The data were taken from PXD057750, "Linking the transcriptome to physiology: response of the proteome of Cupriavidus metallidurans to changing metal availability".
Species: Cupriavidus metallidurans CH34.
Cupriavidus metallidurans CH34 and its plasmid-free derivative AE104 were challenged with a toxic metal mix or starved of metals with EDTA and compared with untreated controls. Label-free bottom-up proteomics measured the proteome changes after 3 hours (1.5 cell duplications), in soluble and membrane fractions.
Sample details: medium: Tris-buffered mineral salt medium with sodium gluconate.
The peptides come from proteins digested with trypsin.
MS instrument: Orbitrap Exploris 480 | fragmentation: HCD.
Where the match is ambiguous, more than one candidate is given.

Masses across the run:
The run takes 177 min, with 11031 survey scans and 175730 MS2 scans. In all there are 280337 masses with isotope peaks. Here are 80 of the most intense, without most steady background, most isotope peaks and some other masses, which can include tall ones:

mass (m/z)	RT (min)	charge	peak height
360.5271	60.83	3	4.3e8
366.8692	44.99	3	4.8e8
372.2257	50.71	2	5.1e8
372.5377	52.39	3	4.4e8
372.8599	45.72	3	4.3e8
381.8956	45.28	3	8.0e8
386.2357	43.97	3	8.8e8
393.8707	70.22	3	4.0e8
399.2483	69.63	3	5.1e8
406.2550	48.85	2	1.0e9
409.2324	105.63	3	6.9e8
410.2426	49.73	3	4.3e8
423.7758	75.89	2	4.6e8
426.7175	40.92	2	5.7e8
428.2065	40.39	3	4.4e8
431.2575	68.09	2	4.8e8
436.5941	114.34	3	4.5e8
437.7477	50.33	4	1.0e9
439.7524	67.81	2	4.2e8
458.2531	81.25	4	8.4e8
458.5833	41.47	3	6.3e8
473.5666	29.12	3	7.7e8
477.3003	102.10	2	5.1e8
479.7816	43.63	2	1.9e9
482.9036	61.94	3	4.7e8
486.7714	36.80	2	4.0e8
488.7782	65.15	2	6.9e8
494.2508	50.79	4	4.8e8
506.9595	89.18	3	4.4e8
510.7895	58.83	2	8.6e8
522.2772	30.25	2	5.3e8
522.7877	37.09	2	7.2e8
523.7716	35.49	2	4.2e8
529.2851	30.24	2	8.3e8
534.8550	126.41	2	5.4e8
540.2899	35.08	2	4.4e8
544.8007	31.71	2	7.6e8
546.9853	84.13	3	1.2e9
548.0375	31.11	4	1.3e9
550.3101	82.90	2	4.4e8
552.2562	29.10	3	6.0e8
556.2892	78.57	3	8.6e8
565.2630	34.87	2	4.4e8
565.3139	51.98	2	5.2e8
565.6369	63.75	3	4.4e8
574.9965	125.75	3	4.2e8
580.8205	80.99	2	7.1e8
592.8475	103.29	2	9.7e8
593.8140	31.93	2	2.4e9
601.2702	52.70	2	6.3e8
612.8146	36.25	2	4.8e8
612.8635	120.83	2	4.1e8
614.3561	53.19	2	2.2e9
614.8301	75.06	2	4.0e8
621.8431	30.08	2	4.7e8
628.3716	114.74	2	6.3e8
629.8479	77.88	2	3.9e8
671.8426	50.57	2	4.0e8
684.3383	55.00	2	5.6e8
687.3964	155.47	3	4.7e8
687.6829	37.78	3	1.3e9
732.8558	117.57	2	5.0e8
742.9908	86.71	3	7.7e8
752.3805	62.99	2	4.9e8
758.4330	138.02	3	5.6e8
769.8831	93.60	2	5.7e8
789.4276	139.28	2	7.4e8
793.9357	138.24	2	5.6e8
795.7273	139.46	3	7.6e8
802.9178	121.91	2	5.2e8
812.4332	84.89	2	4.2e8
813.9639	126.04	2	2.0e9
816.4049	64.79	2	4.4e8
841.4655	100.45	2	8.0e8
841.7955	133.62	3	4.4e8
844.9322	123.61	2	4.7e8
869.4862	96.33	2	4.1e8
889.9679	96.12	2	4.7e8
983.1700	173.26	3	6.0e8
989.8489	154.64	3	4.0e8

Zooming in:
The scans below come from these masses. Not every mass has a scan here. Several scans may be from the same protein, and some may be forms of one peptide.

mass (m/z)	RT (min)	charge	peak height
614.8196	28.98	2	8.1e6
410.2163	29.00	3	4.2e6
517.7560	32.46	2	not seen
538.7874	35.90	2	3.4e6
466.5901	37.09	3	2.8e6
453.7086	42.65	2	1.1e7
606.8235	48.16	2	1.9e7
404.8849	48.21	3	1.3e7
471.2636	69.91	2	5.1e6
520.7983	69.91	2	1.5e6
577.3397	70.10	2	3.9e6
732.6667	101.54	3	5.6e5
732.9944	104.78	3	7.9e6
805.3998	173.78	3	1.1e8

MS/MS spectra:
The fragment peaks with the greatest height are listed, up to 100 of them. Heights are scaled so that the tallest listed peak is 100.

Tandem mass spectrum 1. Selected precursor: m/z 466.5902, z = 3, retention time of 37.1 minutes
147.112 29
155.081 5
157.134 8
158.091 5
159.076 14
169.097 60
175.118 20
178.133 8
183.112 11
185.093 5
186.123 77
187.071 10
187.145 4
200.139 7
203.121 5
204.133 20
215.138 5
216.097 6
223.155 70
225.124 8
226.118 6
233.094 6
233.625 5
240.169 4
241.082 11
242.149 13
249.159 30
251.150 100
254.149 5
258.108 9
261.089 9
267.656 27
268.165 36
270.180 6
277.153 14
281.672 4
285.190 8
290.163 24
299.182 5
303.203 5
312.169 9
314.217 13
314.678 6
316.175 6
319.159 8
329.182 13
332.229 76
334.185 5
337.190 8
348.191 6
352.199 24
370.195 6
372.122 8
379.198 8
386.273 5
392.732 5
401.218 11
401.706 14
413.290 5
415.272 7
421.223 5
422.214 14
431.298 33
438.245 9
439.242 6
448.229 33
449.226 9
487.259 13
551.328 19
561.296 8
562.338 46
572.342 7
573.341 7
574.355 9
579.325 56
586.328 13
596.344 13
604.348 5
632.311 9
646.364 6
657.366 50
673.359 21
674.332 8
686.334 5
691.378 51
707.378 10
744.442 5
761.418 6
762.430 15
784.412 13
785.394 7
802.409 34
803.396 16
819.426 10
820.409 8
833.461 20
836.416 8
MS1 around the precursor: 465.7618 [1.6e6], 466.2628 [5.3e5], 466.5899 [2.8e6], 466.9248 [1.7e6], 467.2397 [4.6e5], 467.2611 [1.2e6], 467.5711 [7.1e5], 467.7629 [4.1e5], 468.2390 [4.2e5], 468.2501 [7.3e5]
Marked peaks: 147.112 y1+; 187.145 internal IT-CO; 215.138 internal IT; 216.097 internal TN; 223.155 a2+; 233.094 internal EM-CO; 233.625 b4++; 242.149 internal LQ; 251.150 b2+; 258.108 internal QE; 261.089 internal EM; 281.672 y4++; 285.190 internal VK(cam); 290.163 b5++; 314.217 y2-H2O+; 329.182 internal ITN; 332.229 y2+; 334.185 b3-H2O+; 337.190 y5-H2O++; 352.199 b3+; 401.218 y6-H2O++; 401.706 y6-NH3++; 431.298 y3+; 448.229 b4-H2O+; 551.328 a5+; 562.338 y4+; 579.325 b5+; 673.359 y5-H2O+; 691.378 y5+; 707.378 b6+; 802.409 y6-NH3+; 819.426 y6+; 836.416 b7+
Sequences that fit: {"HITNLQEMVK(cam)K": "very low, 35%", "HITNLQEMVKK(cam)": "very low, 35%", "something unlisted": "very low, 30%"}
Same sequence; the site is what is uncertain.

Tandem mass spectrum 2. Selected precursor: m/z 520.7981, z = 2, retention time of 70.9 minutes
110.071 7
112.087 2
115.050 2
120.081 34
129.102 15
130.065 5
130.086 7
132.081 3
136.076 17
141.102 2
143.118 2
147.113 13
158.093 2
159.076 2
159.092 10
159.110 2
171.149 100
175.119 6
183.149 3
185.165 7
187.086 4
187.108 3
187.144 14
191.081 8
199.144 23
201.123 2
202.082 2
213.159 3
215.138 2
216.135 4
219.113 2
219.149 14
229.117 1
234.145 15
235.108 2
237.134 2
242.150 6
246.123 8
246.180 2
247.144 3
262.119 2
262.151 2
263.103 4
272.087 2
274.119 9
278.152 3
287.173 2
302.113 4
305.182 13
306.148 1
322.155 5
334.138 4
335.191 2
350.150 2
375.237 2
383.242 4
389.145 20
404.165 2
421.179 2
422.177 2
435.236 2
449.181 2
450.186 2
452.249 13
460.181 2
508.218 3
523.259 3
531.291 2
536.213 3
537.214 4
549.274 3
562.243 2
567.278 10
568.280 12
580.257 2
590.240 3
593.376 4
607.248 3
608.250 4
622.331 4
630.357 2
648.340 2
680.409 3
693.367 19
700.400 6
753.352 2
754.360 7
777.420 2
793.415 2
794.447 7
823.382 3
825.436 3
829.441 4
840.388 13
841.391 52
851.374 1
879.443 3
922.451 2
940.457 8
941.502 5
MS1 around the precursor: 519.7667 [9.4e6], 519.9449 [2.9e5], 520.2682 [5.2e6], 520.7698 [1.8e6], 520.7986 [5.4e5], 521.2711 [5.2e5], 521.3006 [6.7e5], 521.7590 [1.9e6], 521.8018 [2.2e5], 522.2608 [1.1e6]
Marked peaks: 110.071 immonium H; 120.081 immonium F; 129.102 y1-H2O+; 130.086 y1-NH3+; 147.113 y1+; 219.149 a2+; 246.180 y2+; 247.144 b2+; 383.242 y3+; 593.376 y5+; 680.409 y6+; 794.447 y7+; 941.502 y8+
Sequences that fit: {"VFNSPLHVK": "fairly high, 90%"}

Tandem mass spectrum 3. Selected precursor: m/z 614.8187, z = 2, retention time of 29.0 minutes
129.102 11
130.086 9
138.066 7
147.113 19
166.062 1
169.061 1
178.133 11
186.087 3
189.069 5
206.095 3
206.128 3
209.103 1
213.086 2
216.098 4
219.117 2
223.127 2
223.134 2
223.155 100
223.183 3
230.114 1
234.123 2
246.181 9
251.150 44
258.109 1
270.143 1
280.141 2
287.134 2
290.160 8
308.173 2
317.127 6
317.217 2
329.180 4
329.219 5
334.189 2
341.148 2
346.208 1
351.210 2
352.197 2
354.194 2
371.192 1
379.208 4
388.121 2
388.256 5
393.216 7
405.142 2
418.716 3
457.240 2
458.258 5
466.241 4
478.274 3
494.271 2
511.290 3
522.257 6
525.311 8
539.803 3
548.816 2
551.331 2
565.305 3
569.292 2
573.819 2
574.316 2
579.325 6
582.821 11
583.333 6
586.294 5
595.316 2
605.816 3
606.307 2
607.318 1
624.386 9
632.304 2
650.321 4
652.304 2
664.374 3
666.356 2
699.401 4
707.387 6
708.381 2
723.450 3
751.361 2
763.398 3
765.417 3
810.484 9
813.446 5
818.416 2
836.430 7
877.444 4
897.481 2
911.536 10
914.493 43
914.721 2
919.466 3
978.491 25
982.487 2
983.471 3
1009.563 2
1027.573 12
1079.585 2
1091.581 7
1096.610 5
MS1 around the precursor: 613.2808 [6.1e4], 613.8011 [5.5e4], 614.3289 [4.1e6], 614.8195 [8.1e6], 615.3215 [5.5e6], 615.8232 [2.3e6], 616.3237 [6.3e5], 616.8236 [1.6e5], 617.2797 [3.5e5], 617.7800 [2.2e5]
Marked peaks: 129.102 y1-H2O+; 130.086 y1-NH3+; 147.113 y1+; 216.098 internal TN; 223.155 a2+; 230.114 internal QE-CO; 246.181 y2+; 251.150 b2+; 258.109 internal QE; 329.180 internal ITN; 329.219 y3-CH4SO+; 334.189 b3-H2O+; 352.197 b3+; 354.194 b6++; 371.192 internal LQE; 393.216 y3+; 405.142 internal QEM(ox); 418.716 b7++; 457.240 internal TNLQ; 458.258 y4-CH4SO+; 466.241 b4+; 522.257 y4+; 551.331 a5+; 579.325 b5+; 582.821 precursor-CH4SO++; 605.816 precursor-H2O++; 606.307 precursor-NH3++; 632.304 y5-H2O+; 650.321 y5+; 699.401 y6-CH4SO+; 707.387 b6+; 763.398 y6+; 813.446 y7-CH4SO+; 818.416 b7-H2O+; 836.430 b7+; 877.444 y7+; 914.493 y8-CH4SO+; 919.466 b8-CH4SO+; 978.491 y8+; 983.471 b8+; 1027.573 y9-CH4SO+; 1091.581 y9+
Sequences that fit: {"HITNLQEM(ox)VK": "high, 99%"}

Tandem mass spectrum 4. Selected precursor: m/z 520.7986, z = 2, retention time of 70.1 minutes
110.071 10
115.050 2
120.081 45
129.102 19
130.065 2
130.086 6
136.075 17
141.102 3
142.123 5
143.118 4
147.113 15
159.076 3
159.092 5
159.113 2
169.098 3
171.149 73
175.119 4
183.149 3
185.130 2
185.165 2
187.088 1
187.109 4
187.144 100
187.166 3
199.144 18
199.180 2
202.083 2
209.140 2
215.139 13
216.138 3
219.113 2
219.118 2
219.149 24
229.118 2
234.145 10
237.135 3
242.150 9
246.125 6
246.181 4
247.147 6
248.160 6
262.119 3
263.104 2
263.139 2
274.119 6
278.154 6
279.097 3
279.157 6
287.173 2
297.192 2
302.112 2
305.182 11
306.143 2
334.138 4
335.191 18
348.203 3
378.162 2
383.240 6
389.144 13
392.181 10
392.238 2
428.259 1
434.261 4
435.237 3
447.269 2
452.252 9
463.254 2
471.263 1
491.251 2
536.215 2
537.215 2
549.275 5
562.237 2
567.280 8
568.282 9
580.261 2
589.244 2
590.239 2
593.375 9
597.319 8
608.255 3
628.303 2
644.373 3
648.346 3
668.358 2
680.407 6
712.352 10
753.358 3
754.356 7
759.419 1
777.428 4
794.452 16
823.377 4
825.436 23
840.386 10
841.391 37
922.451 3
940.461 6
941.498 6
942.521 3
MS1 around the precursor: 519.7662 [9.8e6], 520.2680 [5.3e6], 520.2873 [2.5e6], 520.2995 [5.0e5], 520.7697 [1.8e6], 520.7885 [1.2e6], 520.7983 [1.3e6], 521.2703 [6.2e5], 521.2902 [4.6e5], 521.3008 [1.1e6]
Same precursor as scan 2. The peaks in common include scan 2's b2+, y1+, y2+, y3+, y5+, y6+ and y7+.
Marked peaks: 110.071 immonium H; 120.081 immonium F; 129.102 y1-H2O+; 130.086 y1-NH3+; 147.113 y1+; 219.149 a2+; 246.181 y2+; 247.147 b2+; 297.192 y5++; 383.240 y3+; 471.263 y8++; 593.375 y5+; 680.407 y6+; 777.428 y7-NH3+; 794.452 y7+
Sequences that fit: {"VFNSPLHVK": "fairly high, 95%"}

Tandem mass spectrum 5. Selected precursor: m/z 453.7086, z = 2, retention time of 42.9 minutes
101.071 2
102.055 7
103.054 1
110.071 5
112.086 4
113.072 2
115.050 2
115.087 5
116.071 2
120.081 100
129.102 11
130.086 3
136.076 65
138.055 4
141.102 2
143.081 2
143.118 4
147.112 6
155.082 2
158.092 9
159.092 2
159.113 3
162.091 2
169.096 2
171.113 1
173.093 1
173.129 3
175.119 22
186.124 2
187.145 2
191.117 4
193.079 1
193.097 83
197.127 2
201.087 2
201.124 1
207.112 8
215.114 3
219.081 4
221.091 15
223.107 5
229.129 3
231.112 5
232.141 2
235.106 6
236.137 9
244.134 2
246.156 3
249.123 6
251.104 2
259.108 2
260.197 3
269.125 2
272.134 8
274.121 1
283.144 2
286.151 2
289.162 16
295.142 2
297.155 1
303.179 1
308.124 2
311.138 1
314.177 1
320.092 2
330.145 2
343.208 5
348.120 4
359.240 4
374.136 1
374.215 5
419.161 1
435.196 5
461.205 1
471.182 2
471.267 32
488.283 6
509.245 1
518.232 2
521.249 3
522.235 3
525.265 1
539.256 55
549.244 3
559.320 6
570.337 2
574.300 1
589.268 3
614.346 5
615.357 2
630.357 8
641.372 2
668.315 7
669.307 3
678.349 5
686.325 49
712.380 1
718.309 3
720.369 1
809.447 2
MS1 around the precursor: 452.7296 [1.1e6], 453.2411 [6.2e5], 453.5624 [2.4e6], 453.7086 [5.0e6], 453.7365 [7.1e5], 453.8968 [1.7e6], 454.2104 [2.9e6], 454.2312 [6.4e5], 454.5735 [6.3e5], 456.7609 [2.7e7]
Marked peaks: 112.086 immonium R-NH3; 115.050 internal GG; 120.081 immonium F; 136.076 immonium Y; 158.092 y1-NH3+; 175.119 y1+; 193.097 a2+; 207.112 internal FS-CO; 215.114 y2-NH3+; 221.091 b2+; 223.107 internal SY-CO; 232.141 y2+; 235.106 internal FS; 251.104 internal SY; 272.134 y3-NH3+; 283.144 internal YF-CO; 289.162 y3+; 308.124 internal SYG; 311.138 internal YF; 435.196 y4-NH3+; 521.249 y5-H2O+; 522.235 y5-NH3+; 539.256 y5+; 668.315 y6-H2O+; 686.325 y6+
Sequences that fit: {"GYFSYGGR": "high, 99%"}
Apparently also in the isolation window: EFAAEIAR (2+, m/z 453.74): 246.156 y2+; 359.240 y3+; 488.283 y4+; 559.320 y5+; 630.357 y6+

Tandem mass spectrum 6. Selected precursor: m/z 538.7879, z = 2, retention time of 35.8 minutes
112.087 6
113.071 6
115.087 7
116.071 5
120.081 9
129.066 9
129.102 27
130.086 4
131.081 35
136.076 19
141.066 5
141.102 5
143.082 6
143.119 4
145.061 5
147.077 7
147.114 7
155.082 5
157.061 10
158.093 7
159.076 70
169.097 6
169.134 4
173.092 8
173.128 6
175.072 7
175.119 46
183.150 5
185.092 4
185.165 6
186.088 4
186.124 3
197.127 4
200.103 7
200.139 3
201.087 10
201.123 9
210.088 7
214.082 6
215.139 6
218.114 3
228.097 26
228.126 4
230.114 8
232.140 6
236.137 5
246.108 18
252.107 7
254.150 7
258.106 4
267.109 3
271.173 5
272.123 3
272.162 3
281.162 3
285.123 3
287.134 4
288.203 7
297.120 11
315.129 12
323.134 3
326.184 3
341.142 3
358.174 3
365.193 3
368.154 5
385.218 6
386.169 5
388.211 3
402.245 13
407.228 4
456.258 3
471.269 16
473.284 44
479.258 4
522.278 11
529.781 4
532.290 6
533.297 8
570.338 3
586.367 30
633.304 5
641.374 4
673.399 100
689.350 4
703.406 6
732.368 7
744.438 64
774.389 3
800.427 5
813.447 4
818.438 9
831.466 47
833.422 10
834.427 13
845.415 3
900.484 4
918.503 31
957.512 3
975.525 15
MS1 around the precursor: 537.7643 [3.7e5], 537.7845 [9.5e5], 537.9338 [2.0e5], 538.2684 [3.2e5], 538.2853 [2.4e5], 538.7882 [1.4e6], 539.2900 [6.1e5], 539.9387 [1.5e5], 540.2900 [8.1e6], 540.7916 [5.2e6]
Marked peaks: 112.087 immonium R-NH3; 131.081 a2+; 141.066 b2-H2O+; 145.061 internal GS; 147.077 internal SS-CO; 157.061 internal SS-H2O; 158.093 y1-NH3+; 159.076 b2+; 173.128 internal SL-CO; 175.072 internal SS; 175.119 y1+; 186.088 internal AN; 201.123 internal SL; 218.114 a3+; 228.097 b3-H2O+; 246.108 b3+; 254.150 internal ASL-H2O; 271.173 y2-NH3+; 272.162 internal ASL; 288.203 y2+; 315.129 b4-H2O+; 385.218 y3-NH3+; 386.169 b5-H2O+; 402.245 y3+; 456.258 y4-NH3+; 473.284 y4+; 479.258 y10-H2O++; 529.781 precursor-H2O++; 586.367 y5+; 673.399 y6+; 744.438 y7+; 831.466 y8+; 900.484 y9-H2O+; 918.503 y9+; 957.512 y10-H2O+; 975.525 y10+
Sequences that fit: {"TGSSASLANIR": "high, 99%"}

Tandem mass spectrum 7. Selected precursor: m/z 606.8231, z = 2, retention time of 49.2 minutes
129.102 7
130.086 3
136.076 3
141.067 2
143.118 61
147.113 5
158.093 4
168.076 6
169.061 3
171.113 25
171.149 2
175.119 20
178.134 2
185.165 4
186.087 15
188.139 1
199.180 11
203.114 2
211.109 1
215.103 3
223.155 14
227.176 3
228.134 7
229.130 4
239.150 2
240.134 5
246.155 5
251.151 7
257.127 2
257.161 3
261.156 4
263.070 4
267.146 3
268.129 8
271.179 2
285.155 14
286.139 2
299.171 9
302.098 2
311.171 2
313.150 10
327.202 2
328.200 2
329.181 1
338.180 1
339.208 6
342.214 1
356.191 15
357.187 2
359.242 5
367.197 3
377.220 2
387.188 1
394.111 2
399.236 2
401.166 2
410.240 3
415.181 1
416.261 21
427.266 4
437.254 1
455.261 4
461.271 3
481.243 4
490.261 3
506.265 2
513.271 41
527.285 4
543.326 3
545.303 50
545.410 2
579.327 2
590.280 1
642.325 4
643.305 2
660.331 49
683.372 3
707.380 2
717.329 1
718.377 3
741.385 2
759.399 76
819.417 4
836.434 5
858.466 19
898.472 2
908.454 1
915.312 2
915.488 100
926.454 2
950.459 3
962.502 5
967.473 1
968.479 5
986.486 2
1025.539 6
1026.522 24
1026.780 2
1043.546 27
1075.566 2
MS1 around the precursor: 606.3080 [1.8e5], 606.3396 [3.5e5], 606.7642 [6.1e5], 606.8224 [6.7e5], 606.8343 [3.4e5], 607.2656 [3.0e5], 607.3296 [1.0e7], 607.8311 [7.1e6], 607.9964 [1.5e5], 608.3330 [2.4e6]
Relative to scan 3, this peptide measures about 15.99 Da lighter. Recurring here: that scan's b2+, b5+, b6+, b7+ and y1+. Shifted by that mass: that scan's b8+ to 967.473, y3+ to 377.220, y4+ to 506.265, y8+ to 962.502, y9+ to 1075.566.
Marked peaks: 129.102 y1-H2O+; 130.086 y1-NH3+; 147.113 y1+; 223.155 a2+; 251.151 b2+; 377.220 y3+; 506.265 y4+; 579.327 b5+; 707.380 b6+; 836.434 b7+; 962.502 y8+; 967.473 b8+; 1075.566 y9+
Sequences that fit: {"HITNLQEMVK": "fairly high, 90%"}
Apparently also in the isolation window: M(ox)DMTLDVSER (2+, m/z 606.76): 175.119 y1+; 263.070 b2+; 394.111 b3+; 490.261 y4+; 718.377 y6+; 819.417 y7+; 950.459 y8+

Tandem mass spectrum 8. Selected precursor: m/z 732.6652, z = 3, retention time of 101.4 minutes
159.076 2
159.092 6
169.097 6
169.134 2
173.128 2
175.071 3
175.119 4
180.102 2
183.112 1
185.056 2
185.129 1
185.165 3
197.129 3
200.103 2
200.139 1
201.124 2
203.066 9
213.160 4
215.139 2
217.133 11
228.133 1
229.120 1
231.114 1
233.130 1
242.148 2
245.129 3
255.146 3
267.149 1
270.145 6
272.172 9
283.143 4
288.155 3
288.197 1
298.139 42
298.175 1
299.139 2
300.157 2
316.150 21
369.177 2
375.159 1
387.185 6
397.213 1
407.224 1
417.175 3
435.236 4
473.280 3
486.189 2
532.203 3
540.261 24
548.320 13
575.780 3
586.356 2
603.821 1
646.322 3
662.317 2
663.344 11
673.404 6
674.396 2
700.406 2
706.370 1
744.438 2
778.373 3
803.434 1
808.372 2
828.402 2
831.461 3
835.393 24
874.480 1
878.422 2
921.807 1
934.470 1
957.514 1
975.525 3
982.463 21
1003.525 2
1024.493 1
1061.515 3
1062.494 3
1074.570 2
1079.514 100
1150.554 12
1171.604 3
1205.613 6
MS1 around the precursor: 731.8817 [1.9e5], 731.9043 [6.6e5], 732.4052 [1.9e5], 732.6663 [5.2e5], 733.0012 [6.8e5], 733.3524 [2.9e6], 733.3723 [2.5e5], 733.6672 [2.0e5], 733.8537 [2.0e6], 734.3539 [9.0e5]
Compared with scan 6, this peptide measures about 1119.41 Da heavier. Shared peaks include that scan's y1+, y4+, y5+, y6+, y7+, y8+ and y10+.
Marked peaks: 175.119 y1+; 283.143 a2+; 473.280 y4+; 586.356 y5+; 603.821 y12-NH3++; 673.404 y6+; 744.438 y7+; 831.461 y8+; 957.514 y10-H2O+; 975.525 y10+; 1205.613 y12-H2O+
Sequences that fit: {"FYNGEC(cam)AMFTGSSASLANIR": "fairly high, 90%"}
Apparently also in the isolation window: DSLAPFGDDLYPR (2+, m/z 733.35): 203.066 b2+; 272.172 y2+; 316.150 b3+; 435.236 y3+; 548.320 y4+; 663.344 y5+; 778.373 y6+; 835.393 y7+; 982.463 y8+; 1079.514 y9+; 1150.554 y10+

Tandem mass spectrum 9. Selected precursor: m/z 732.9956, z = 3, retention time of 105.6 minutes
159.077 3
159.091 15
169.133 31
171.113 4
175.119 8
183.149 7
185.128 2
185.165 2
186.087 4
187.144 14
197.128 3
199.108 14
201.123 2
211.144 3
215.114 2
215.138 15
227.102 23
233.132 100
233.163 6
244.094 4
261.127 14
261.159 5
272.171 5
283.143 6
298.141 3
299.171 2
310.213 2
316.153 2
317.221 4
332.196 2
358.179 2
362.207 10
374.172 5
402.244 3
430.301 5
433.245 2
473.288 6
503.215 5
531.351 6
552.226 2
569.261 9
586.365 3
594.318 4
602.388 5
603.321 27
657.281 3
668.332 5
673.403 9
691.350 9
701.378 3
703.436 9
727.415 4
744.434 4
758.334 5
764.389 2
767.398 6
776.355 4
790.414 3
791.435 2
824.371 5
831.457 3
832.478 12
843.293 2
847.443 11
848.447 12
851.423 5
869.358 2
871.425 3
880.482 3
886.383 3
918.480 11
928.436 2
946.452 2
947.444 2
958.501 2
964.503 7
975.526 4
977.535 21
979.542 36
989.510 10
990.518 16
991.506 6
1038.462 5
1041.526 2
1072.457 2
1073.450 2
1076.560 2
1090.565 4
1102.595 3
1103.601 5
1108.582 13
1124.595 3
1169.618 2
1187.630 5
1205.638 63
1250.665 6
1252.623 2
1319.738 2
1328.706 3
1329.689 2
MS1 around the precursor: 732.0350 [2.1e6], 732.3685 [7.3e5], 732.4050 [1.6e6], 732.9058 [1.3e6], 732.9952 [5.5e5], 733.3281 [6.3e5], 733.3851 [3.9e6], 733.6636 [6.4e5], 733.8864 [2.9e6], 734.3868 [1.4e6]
Compared with scan 8, this peptide measures about 0.99 Da heavier. Shared peaks include scan 8's y1+, y4+, y5+, y6+, y7+, y8+ and y10+.
Marked peaks: 175.119 y1+; 283.143 a2+; 402.244 y3+; 473.288 y4+; 586.365 y5+; 603.321 y12-H2O++; 673.403 y6+; 727.415 y7-NH3+; 744.434 y7+; 831.457 y8+; 843.293 b7+; 958.501 y10-NH3+; 975.526 y10+; 1076.560 y11+; 1205.638 y12-H2O+
Sequences that fit: {"FYN(deam)GEC(cam)AMFTGSSASLANIR": "medium, 80%", "something unlisted": "very low, 20%"}

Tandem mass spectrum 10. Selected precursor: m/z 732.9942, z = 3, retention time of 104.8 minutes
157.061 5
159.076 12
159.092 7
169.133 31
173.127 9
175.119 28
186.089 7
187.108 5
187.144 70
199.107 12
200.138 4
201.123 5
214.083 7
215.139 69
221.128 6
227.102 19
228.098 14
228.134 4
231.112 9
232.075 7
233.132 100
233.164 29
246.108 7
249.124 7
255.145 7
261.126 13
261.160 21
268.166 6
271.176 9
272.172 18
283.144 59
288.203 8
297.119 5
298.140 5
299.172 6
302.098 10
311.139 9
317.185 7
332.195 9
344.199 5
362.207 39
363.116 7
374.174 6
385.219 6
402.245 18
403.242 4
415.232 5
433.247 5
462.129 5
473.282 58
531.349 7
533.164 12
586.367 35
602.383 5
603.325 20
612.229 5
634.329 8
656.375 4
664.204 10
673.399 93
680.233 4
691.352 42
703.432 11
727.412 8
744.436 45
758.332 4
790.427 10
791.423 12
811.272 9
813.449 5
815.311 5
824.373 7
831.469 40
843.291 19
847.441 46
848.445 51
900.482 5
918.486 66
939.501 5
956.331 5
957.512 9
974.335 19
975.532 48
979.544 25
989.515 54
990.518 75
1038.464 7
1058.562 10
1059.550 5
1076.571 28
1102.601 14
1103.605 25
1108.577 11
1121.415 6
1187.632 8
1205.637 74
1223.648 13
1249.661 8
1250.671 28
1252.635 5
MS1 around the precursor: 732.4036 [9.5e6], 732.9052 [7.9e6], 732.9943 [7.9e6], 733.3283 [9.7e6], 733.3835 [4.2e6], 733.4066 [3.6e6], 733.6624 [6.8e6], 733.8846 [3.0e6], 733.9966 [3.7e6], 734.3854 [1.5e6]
Compared with scan 8, this peptide measures about 0.99 Da heavier. The peaks in common include scan 8's y1+, y4+, y5+, y6+, y7+ and y8+.
Marked peaks: 175.119 y1+; 228.098 internal TGS-H2O; 246.108 internal TGS; 271.176 y2-NH3+; 283.144 a2+; 288.203 y2+; 299.172 internal LAN; 302.098 internal N(deam)GE; 311.139 b2+; 363.116 internal C(cam)AM; 385.219 y3-NH3+; 402.245 y3+; 462.129 internal N(deam)GEC(cam); 473.282 y4+; 586.367 y5+; 612.229 b5+; 656.375 y6-NH3+; 673.399 y6+; 727.412 y7-NH3+; 744.436 y7+; 813.449 y8-H2O+; 831.469 y8+; 843.291 b7+; 900.482 y9-H2O+; 956.331 b8-H2O+; 957.512 y10-H2O+; 974.335 b8+; 1058.562 y11-H2O+; 1059.550 y11-NH3+; 1076.571 y11+; 1121.415 b9+; 1205.637 y12-H2O+; 1223.648 y12+
Sequences that fit: {"FYN(deam)GEC(cam)AMFTGSSASLANIR": "fairly high, 95%"}

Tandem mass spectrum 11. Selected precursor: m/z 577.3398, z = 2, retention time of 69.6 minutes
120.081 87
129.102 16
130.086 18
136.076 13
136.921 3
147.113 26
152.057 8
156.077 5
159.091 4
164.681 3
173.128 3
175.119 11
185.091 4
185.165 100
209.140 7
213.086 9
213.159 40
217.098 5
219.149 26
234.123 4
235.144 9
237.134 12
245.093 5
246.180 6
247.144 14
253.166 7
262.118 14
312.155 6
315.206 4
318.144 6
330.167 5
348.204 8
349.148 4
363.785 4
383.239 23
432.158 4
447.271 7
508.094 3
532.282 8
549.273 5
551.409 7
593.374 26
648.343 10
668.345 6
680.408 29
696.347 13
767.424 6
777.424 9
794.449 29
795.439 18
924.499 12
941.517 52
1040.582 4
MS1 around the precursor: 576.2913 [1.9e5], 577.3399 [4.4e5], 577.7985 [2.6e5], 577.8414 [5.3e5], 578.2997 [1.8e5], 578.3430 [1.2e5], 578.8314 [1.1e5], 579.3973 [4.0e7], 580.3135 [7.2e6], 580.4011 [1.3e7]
Relative to scan 4, the neutral mass is about 113.08 Da heavier. The peaks in common include scan 4's y1+, y2+, y3+, y5+, y6+ and y7+.
Marked peaks: 120.081 immonium F; 129.102 y1-H2O+; 130.086 y1-NH3+; 147.113 y1+; 185.091 internal SP; 185.165 a2+; 209.140 internal HV-CO; 213.159 b2+; 219.149 internal VF-CO; 234.123 internal FN-CO; 237.134 internal HV; 246.180 y2+; 247.144 internal VF; 262.118 internal FN; 348.204 internal PLH; 349.148 internal FNS; 383.239 y3+; 447.271 internal PLHV; 593.374 y5+; 680.408 y6+; 777.424 y7-NH3+; 794.449 y7+; 924.499 y8-NH3+; 941.517 y8+; 1040.582 y9+
Sequences that fit: {"LVFNSPLHVK": "high, 99%"}

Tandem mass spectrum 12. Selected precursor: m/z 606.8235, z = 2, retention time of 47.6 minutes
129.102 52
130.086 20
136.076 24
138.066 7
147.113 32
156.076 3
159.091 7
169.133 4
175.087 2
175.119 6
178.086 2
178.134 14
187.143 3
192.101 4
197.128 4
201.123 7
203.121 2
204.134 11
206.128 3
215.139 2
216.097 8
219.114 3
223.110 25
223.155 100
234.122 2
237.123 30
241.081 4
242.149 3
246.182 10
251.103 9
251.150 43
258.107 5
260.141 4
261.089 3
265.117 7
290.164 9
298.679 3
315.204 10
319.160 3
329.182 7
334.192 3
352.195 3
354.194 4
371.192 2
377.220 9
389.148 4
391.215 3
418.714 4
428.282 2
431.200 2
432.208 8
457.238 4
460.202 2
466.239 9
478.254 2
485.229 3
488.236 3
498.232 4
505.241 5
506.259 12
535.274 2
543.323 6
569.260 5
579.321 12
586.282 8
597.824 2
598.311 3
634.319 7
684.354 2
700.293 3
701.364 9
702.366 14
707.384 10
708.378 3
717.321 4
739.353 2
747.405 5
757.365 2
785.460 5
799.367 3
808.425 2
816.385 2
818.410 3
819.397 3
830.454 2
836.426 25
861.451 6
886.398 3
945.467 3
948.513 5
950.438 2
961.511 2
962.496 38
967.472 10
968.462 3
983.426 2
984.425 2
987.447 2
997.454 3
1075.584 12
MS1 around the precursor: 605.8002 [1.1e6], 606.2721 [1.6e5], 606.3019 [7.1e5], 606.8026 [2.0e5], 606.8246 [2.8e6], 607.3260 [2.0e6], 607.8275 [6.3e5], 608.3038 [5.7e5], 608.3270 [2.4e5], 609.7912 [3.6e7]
Same precursor as scan 7, but 2 min earlier. Recurring here: scan 7's b6+, b7+, b8+, y1+, y3+, y4+, y8+ and y9+.
Marked peaks: 129.102 y1-H2O+; 130.086 y1-NH3+; 147.113 y1+; 187.143 internal IT-CO; 197.128 internal IT-H2O; 215.139 internal IT; 216.097 internal TN; 223.155 a2+; 242.149 internal LQ; 246.182 y2+; 251.150 b2+; 258.107 internal QE; 261.089 internal EM; 290.164 b5++; 329.182 internal ITN; 334.192 b3-H2O+; 352.195 b3+; 354.194 b6++; 371.192 internal LQE; 377.220 y3+; 389.148 internal QEM; 418.714 b7++; 457.238 internal TNLQ; 466.239 b4+; 506.259 y4+; 579.321 b5+; 597.824 precursor-H2O++; 598.311 precursor-NH3++; 634.319 y5+; 707.384 b6+; 747.405 y6+; 808.425 a7+; 818.410 b7-H2O+; 819.397 b7-NH3+; 836.426 b7+; 861.451 y7+; 945.467 y8-NH3+; 950.438 b8-NH3+; 962.496 y8+; 967.472 b8+; 1075.584 y9+
Sequences that fit: {"HITNLQEMVK": "high, 99%"}

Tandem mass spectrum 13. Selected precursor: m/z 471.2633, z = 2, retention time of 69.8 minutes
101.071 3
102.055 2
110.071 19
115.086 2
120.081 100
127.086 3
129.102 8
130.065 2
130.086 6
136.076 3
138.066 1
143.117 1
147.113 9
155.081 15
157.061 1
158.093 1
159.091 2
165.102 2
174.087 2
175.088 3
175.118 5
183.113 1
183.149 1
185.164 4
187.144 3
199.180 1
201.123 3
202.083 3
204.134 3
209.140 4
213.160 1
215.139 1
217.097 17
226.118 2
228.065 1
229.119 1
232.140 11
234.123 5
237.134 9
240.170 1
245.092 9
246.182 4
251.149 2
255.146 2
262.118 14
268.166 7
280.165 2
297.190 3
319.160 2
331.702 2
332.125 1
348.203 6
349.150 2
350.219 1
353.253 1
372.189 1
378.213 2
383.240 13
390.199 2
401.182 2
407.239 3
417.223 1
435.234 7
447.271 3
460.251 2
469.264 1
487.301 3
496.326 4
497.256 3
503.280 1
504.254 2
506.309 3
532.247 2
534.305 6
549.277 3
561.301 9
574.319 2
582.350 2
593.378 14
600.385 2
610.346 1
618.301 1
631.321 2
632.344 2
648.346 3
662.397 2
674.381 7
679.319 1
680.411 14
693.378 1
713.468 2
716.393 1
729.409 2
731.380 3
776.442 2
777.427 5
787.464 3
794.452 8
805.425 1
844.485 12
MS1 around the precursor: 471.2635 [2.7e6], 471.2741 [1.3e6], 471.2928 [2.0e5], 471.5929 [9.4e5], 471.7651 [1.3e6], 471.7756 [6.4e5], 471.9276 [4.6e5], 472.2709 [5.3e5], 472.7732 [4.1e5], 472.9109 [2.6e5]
Relative to scan 2, the neutral mass is about 99.07 Da lighter. The two peak together, so the shorter may have broken off the longer in the ion source. The peaks in common include scan 2's y1+, y2+, y3+, y5+, y6+ and y7+.
Marked peaks: 110.071 immonium H; 120.081 immonium F; 129.102 y1-H2O+; 130.086 y1-NH3+; 147.113 y1+; 174.087 internal NS-CO; 202.083 internal NS; 209.140 internal HV-CO; 234.123 a2+; 237.134 internal HV; 245.092 b2-NH3+; 246.182 y2+; 251.149 internal LH; 262.118 b2+; 297.190 y5++; 331.702 y6-H2O++; 332.125 b3-NH3+; 348.203 internal PLH; 349.150 b3+; 350.219 internal LHV; 383.240 y3+; 435.234 internal SPLH; 447.271 internal PLHV; 496.326 y4+; 593.378 y5+; 662.397 y6-H2O+; 679.319 b6-NH3+; 680.411 y6+; 776.442 y7-H2O+; 777.427 y7-NH3+; 794.452 y7+
Sequences that fit: {"FNSPLHVK": "high, 99%"}

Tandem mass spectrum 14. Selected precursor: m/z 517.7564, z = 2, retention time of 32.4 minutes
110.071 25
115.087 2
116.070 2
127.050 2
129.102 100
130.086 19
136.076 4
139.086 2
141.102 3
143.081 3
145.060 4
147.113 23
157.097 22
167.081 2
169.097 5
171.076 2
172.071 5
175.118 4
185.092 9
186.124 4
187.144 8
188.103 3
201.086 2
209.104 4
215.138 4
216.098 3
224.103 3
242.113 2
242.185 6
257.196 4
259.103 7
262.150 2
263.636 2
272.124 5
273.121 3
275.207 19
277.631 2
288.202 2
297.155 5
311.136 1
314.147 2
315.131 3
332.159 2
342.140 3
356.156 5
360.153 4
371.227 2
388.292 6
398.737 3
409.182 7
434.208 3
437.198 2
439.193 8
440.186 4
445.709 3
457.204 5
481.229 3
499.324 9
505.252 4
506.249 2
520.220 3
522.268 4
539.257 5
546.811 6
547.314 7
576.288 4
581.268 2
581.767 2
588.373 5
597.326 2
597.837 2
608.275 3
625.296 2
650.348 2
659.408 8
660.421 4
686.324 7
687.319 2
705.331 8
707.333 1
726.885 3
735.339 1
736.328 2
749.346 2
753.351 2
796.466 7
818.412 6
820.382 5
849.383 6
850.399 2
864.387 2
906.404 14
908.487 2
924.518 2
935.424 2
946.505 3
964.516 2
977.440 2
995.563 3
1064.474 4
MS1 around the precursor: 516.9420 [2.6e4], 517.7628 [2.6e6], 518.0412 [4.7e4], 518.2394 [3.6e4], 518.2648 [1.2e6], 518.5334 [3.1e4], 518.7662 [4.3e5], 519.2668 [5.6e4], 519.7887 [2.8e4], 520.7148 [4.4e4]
Compared with scan 5, this peptide measures about 128.10 Da heavier. Recurring here: scan 5's y1+, y5+ and y6+.
Marked peaks: 136.076 immonium Y; 169.097 b2-NH3+; 175.118 y1+; 186.124 b2+; 332.159 b3-NH3+; 539.257 y5+; 686.324 y6+; 849.383 y7+; 906.404 y8+
Sequences that fit: {"KGYFSYGGR": "fairly high, 90%"}

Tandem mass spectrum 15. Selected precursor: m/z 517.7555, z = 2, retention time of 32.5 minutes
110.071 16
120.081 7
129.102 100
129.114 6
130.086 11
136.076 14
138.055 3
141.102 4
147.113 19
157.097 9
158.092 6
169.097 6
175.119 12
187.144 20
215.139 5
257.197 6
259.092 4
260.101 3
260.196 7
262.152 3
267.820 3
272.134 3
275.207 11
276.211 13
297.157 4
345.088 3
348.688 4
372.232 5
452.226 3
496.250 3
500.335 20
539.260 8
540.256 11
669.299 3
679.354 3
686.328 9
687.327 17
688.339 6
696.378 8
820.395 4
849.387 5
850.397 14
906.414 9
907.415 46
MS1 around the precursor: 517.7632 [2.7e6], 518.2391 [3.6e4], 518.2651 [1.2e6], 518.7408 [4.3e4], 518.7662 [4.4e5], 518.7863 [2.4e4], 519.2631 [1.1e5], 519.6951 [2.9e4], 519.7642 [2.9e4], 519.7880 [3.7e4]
The same precursor as scan 14 and at about the same time. Recurring here: that scan's y1+, y5+, y6+, y7+ and y8+.
Marked peaks: 120.081 immonium F; 129.114 immonium R; 136.076 immonium Y; 158.092 y1-NH3+; 169.097 b2-NH3+; 175.119 y1+; 272.134 y3-NH3+; 452.226 y4+; 496.250 b4+; 539.260 y5+; 669.299 y6-NH3+; 686.328 y6+; 849.387 y7+; 906.414 y8+
Sequences that fit: {"KGYFSYGGR": "high, 99%"}

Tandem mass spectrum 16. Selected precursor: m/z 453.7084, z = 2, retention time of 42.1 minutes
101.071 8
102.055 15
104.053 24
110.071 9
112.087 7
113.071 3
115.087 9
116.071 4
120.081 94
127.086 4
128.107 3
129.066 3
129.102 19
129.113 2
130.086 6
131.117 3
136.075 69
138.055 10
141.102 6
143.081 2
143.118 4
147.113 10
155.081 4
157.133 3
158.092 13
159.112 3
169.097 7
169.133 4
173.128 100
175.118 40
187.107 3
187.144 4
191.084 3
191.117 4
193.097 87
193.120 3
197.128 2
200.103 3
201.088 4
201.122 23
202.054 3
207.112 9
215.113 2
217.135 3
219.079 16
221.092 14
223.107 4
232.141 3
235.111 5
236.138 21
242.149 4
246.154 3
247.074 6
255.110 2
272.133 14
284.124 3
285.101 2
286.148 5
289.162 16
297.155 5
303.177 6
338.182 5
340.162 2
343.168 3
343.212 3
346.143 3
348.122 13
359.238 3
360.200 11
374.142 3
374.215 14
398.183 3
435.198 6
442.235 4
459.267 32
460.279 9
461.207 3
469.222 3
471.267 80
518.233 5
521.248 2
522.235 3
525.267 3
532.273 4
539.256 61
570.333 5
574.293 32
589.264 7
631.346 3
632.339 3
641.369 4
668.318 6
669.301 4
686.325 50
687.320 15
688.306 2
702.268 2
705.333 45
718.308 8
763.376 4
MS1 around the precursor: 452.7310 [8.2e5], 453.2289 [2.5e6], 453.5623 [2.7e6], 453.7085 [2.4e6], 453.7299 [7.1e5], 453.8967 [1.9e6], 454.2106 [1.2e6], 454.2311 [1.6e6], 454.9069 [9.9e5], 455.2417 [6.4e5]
Same precursor as scan 5. The peaks in common include scan 5's b2+, y1+, y2+, y3+, y5+ and y6+.
Marked peaks: 112.087 immonium R-NH3; 120.081 immonium F; 129.113 immonium R; 136.075 immonium Y; 158.092 y1-NH3+; 175.118 y1+; 193.097 a2+; 215.113 y2-NH3+; 221.092 b2+; 232.141 y2+; 272.133 y3-NH3+; 289.162 y3+; 340.162 a3+; 435.198 y4-NH3+; 521.248 y5-H2O+; 522.235 y5-NH3+; 539.256 y5+; 668.318 y6-H2O+; 669.301 y6-NH3+; 686.325 y6+
Sequences that fit: {"GYFSYGGR": "fairly high, 95%"}

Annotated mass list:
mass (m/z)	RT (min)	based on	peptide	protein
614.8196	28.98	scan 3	HITNLQEM(ox)VK	ugpB
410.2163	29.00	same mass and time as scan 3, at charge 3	HITNLQEM(ox)VK	ugpB
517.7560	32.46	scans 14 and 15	KGYFSYGGR	ugpB
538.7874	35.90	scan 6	TGSSASLANIR	ugpB
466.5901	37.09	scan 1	HITNLQEMVK(cam)K (only a guess)	ugpB, if the peptide is right
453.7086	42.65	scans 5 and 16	GYFSYGGR	ugpB
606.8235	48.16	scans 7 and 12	HITNLQEMVK	ugpB
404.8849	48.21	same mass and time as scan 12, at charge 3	HITNLQEMVK	ugpB
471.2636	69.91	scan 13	FNSPLHVK	ugpB
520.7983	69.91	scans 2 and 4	VFNSPLHVK	ugpB
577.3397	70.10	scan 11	LVFNSPLHVK	ugpB
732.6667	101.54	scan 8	FYNGEC(cam)AMFTGSSASLANIR	ugpB
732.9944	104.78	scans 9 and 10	FYN(deam)GEC(cam)AMFTGSSASLANIR	ugpB
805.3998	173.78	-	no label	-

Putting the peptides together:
- Scans 2, 3, 4, 5, 6, 7, 8, 10, 11, 12, 13, 14, 15 and 16: 8 peptides of sn-glycerol-3-phosphate-binding periplasmic protein UgpB (ugpB, Q1LLP2). These scans cover residues 222-250 and 258-277 of its 436 residues. Scans 1 and 9 may belong here too.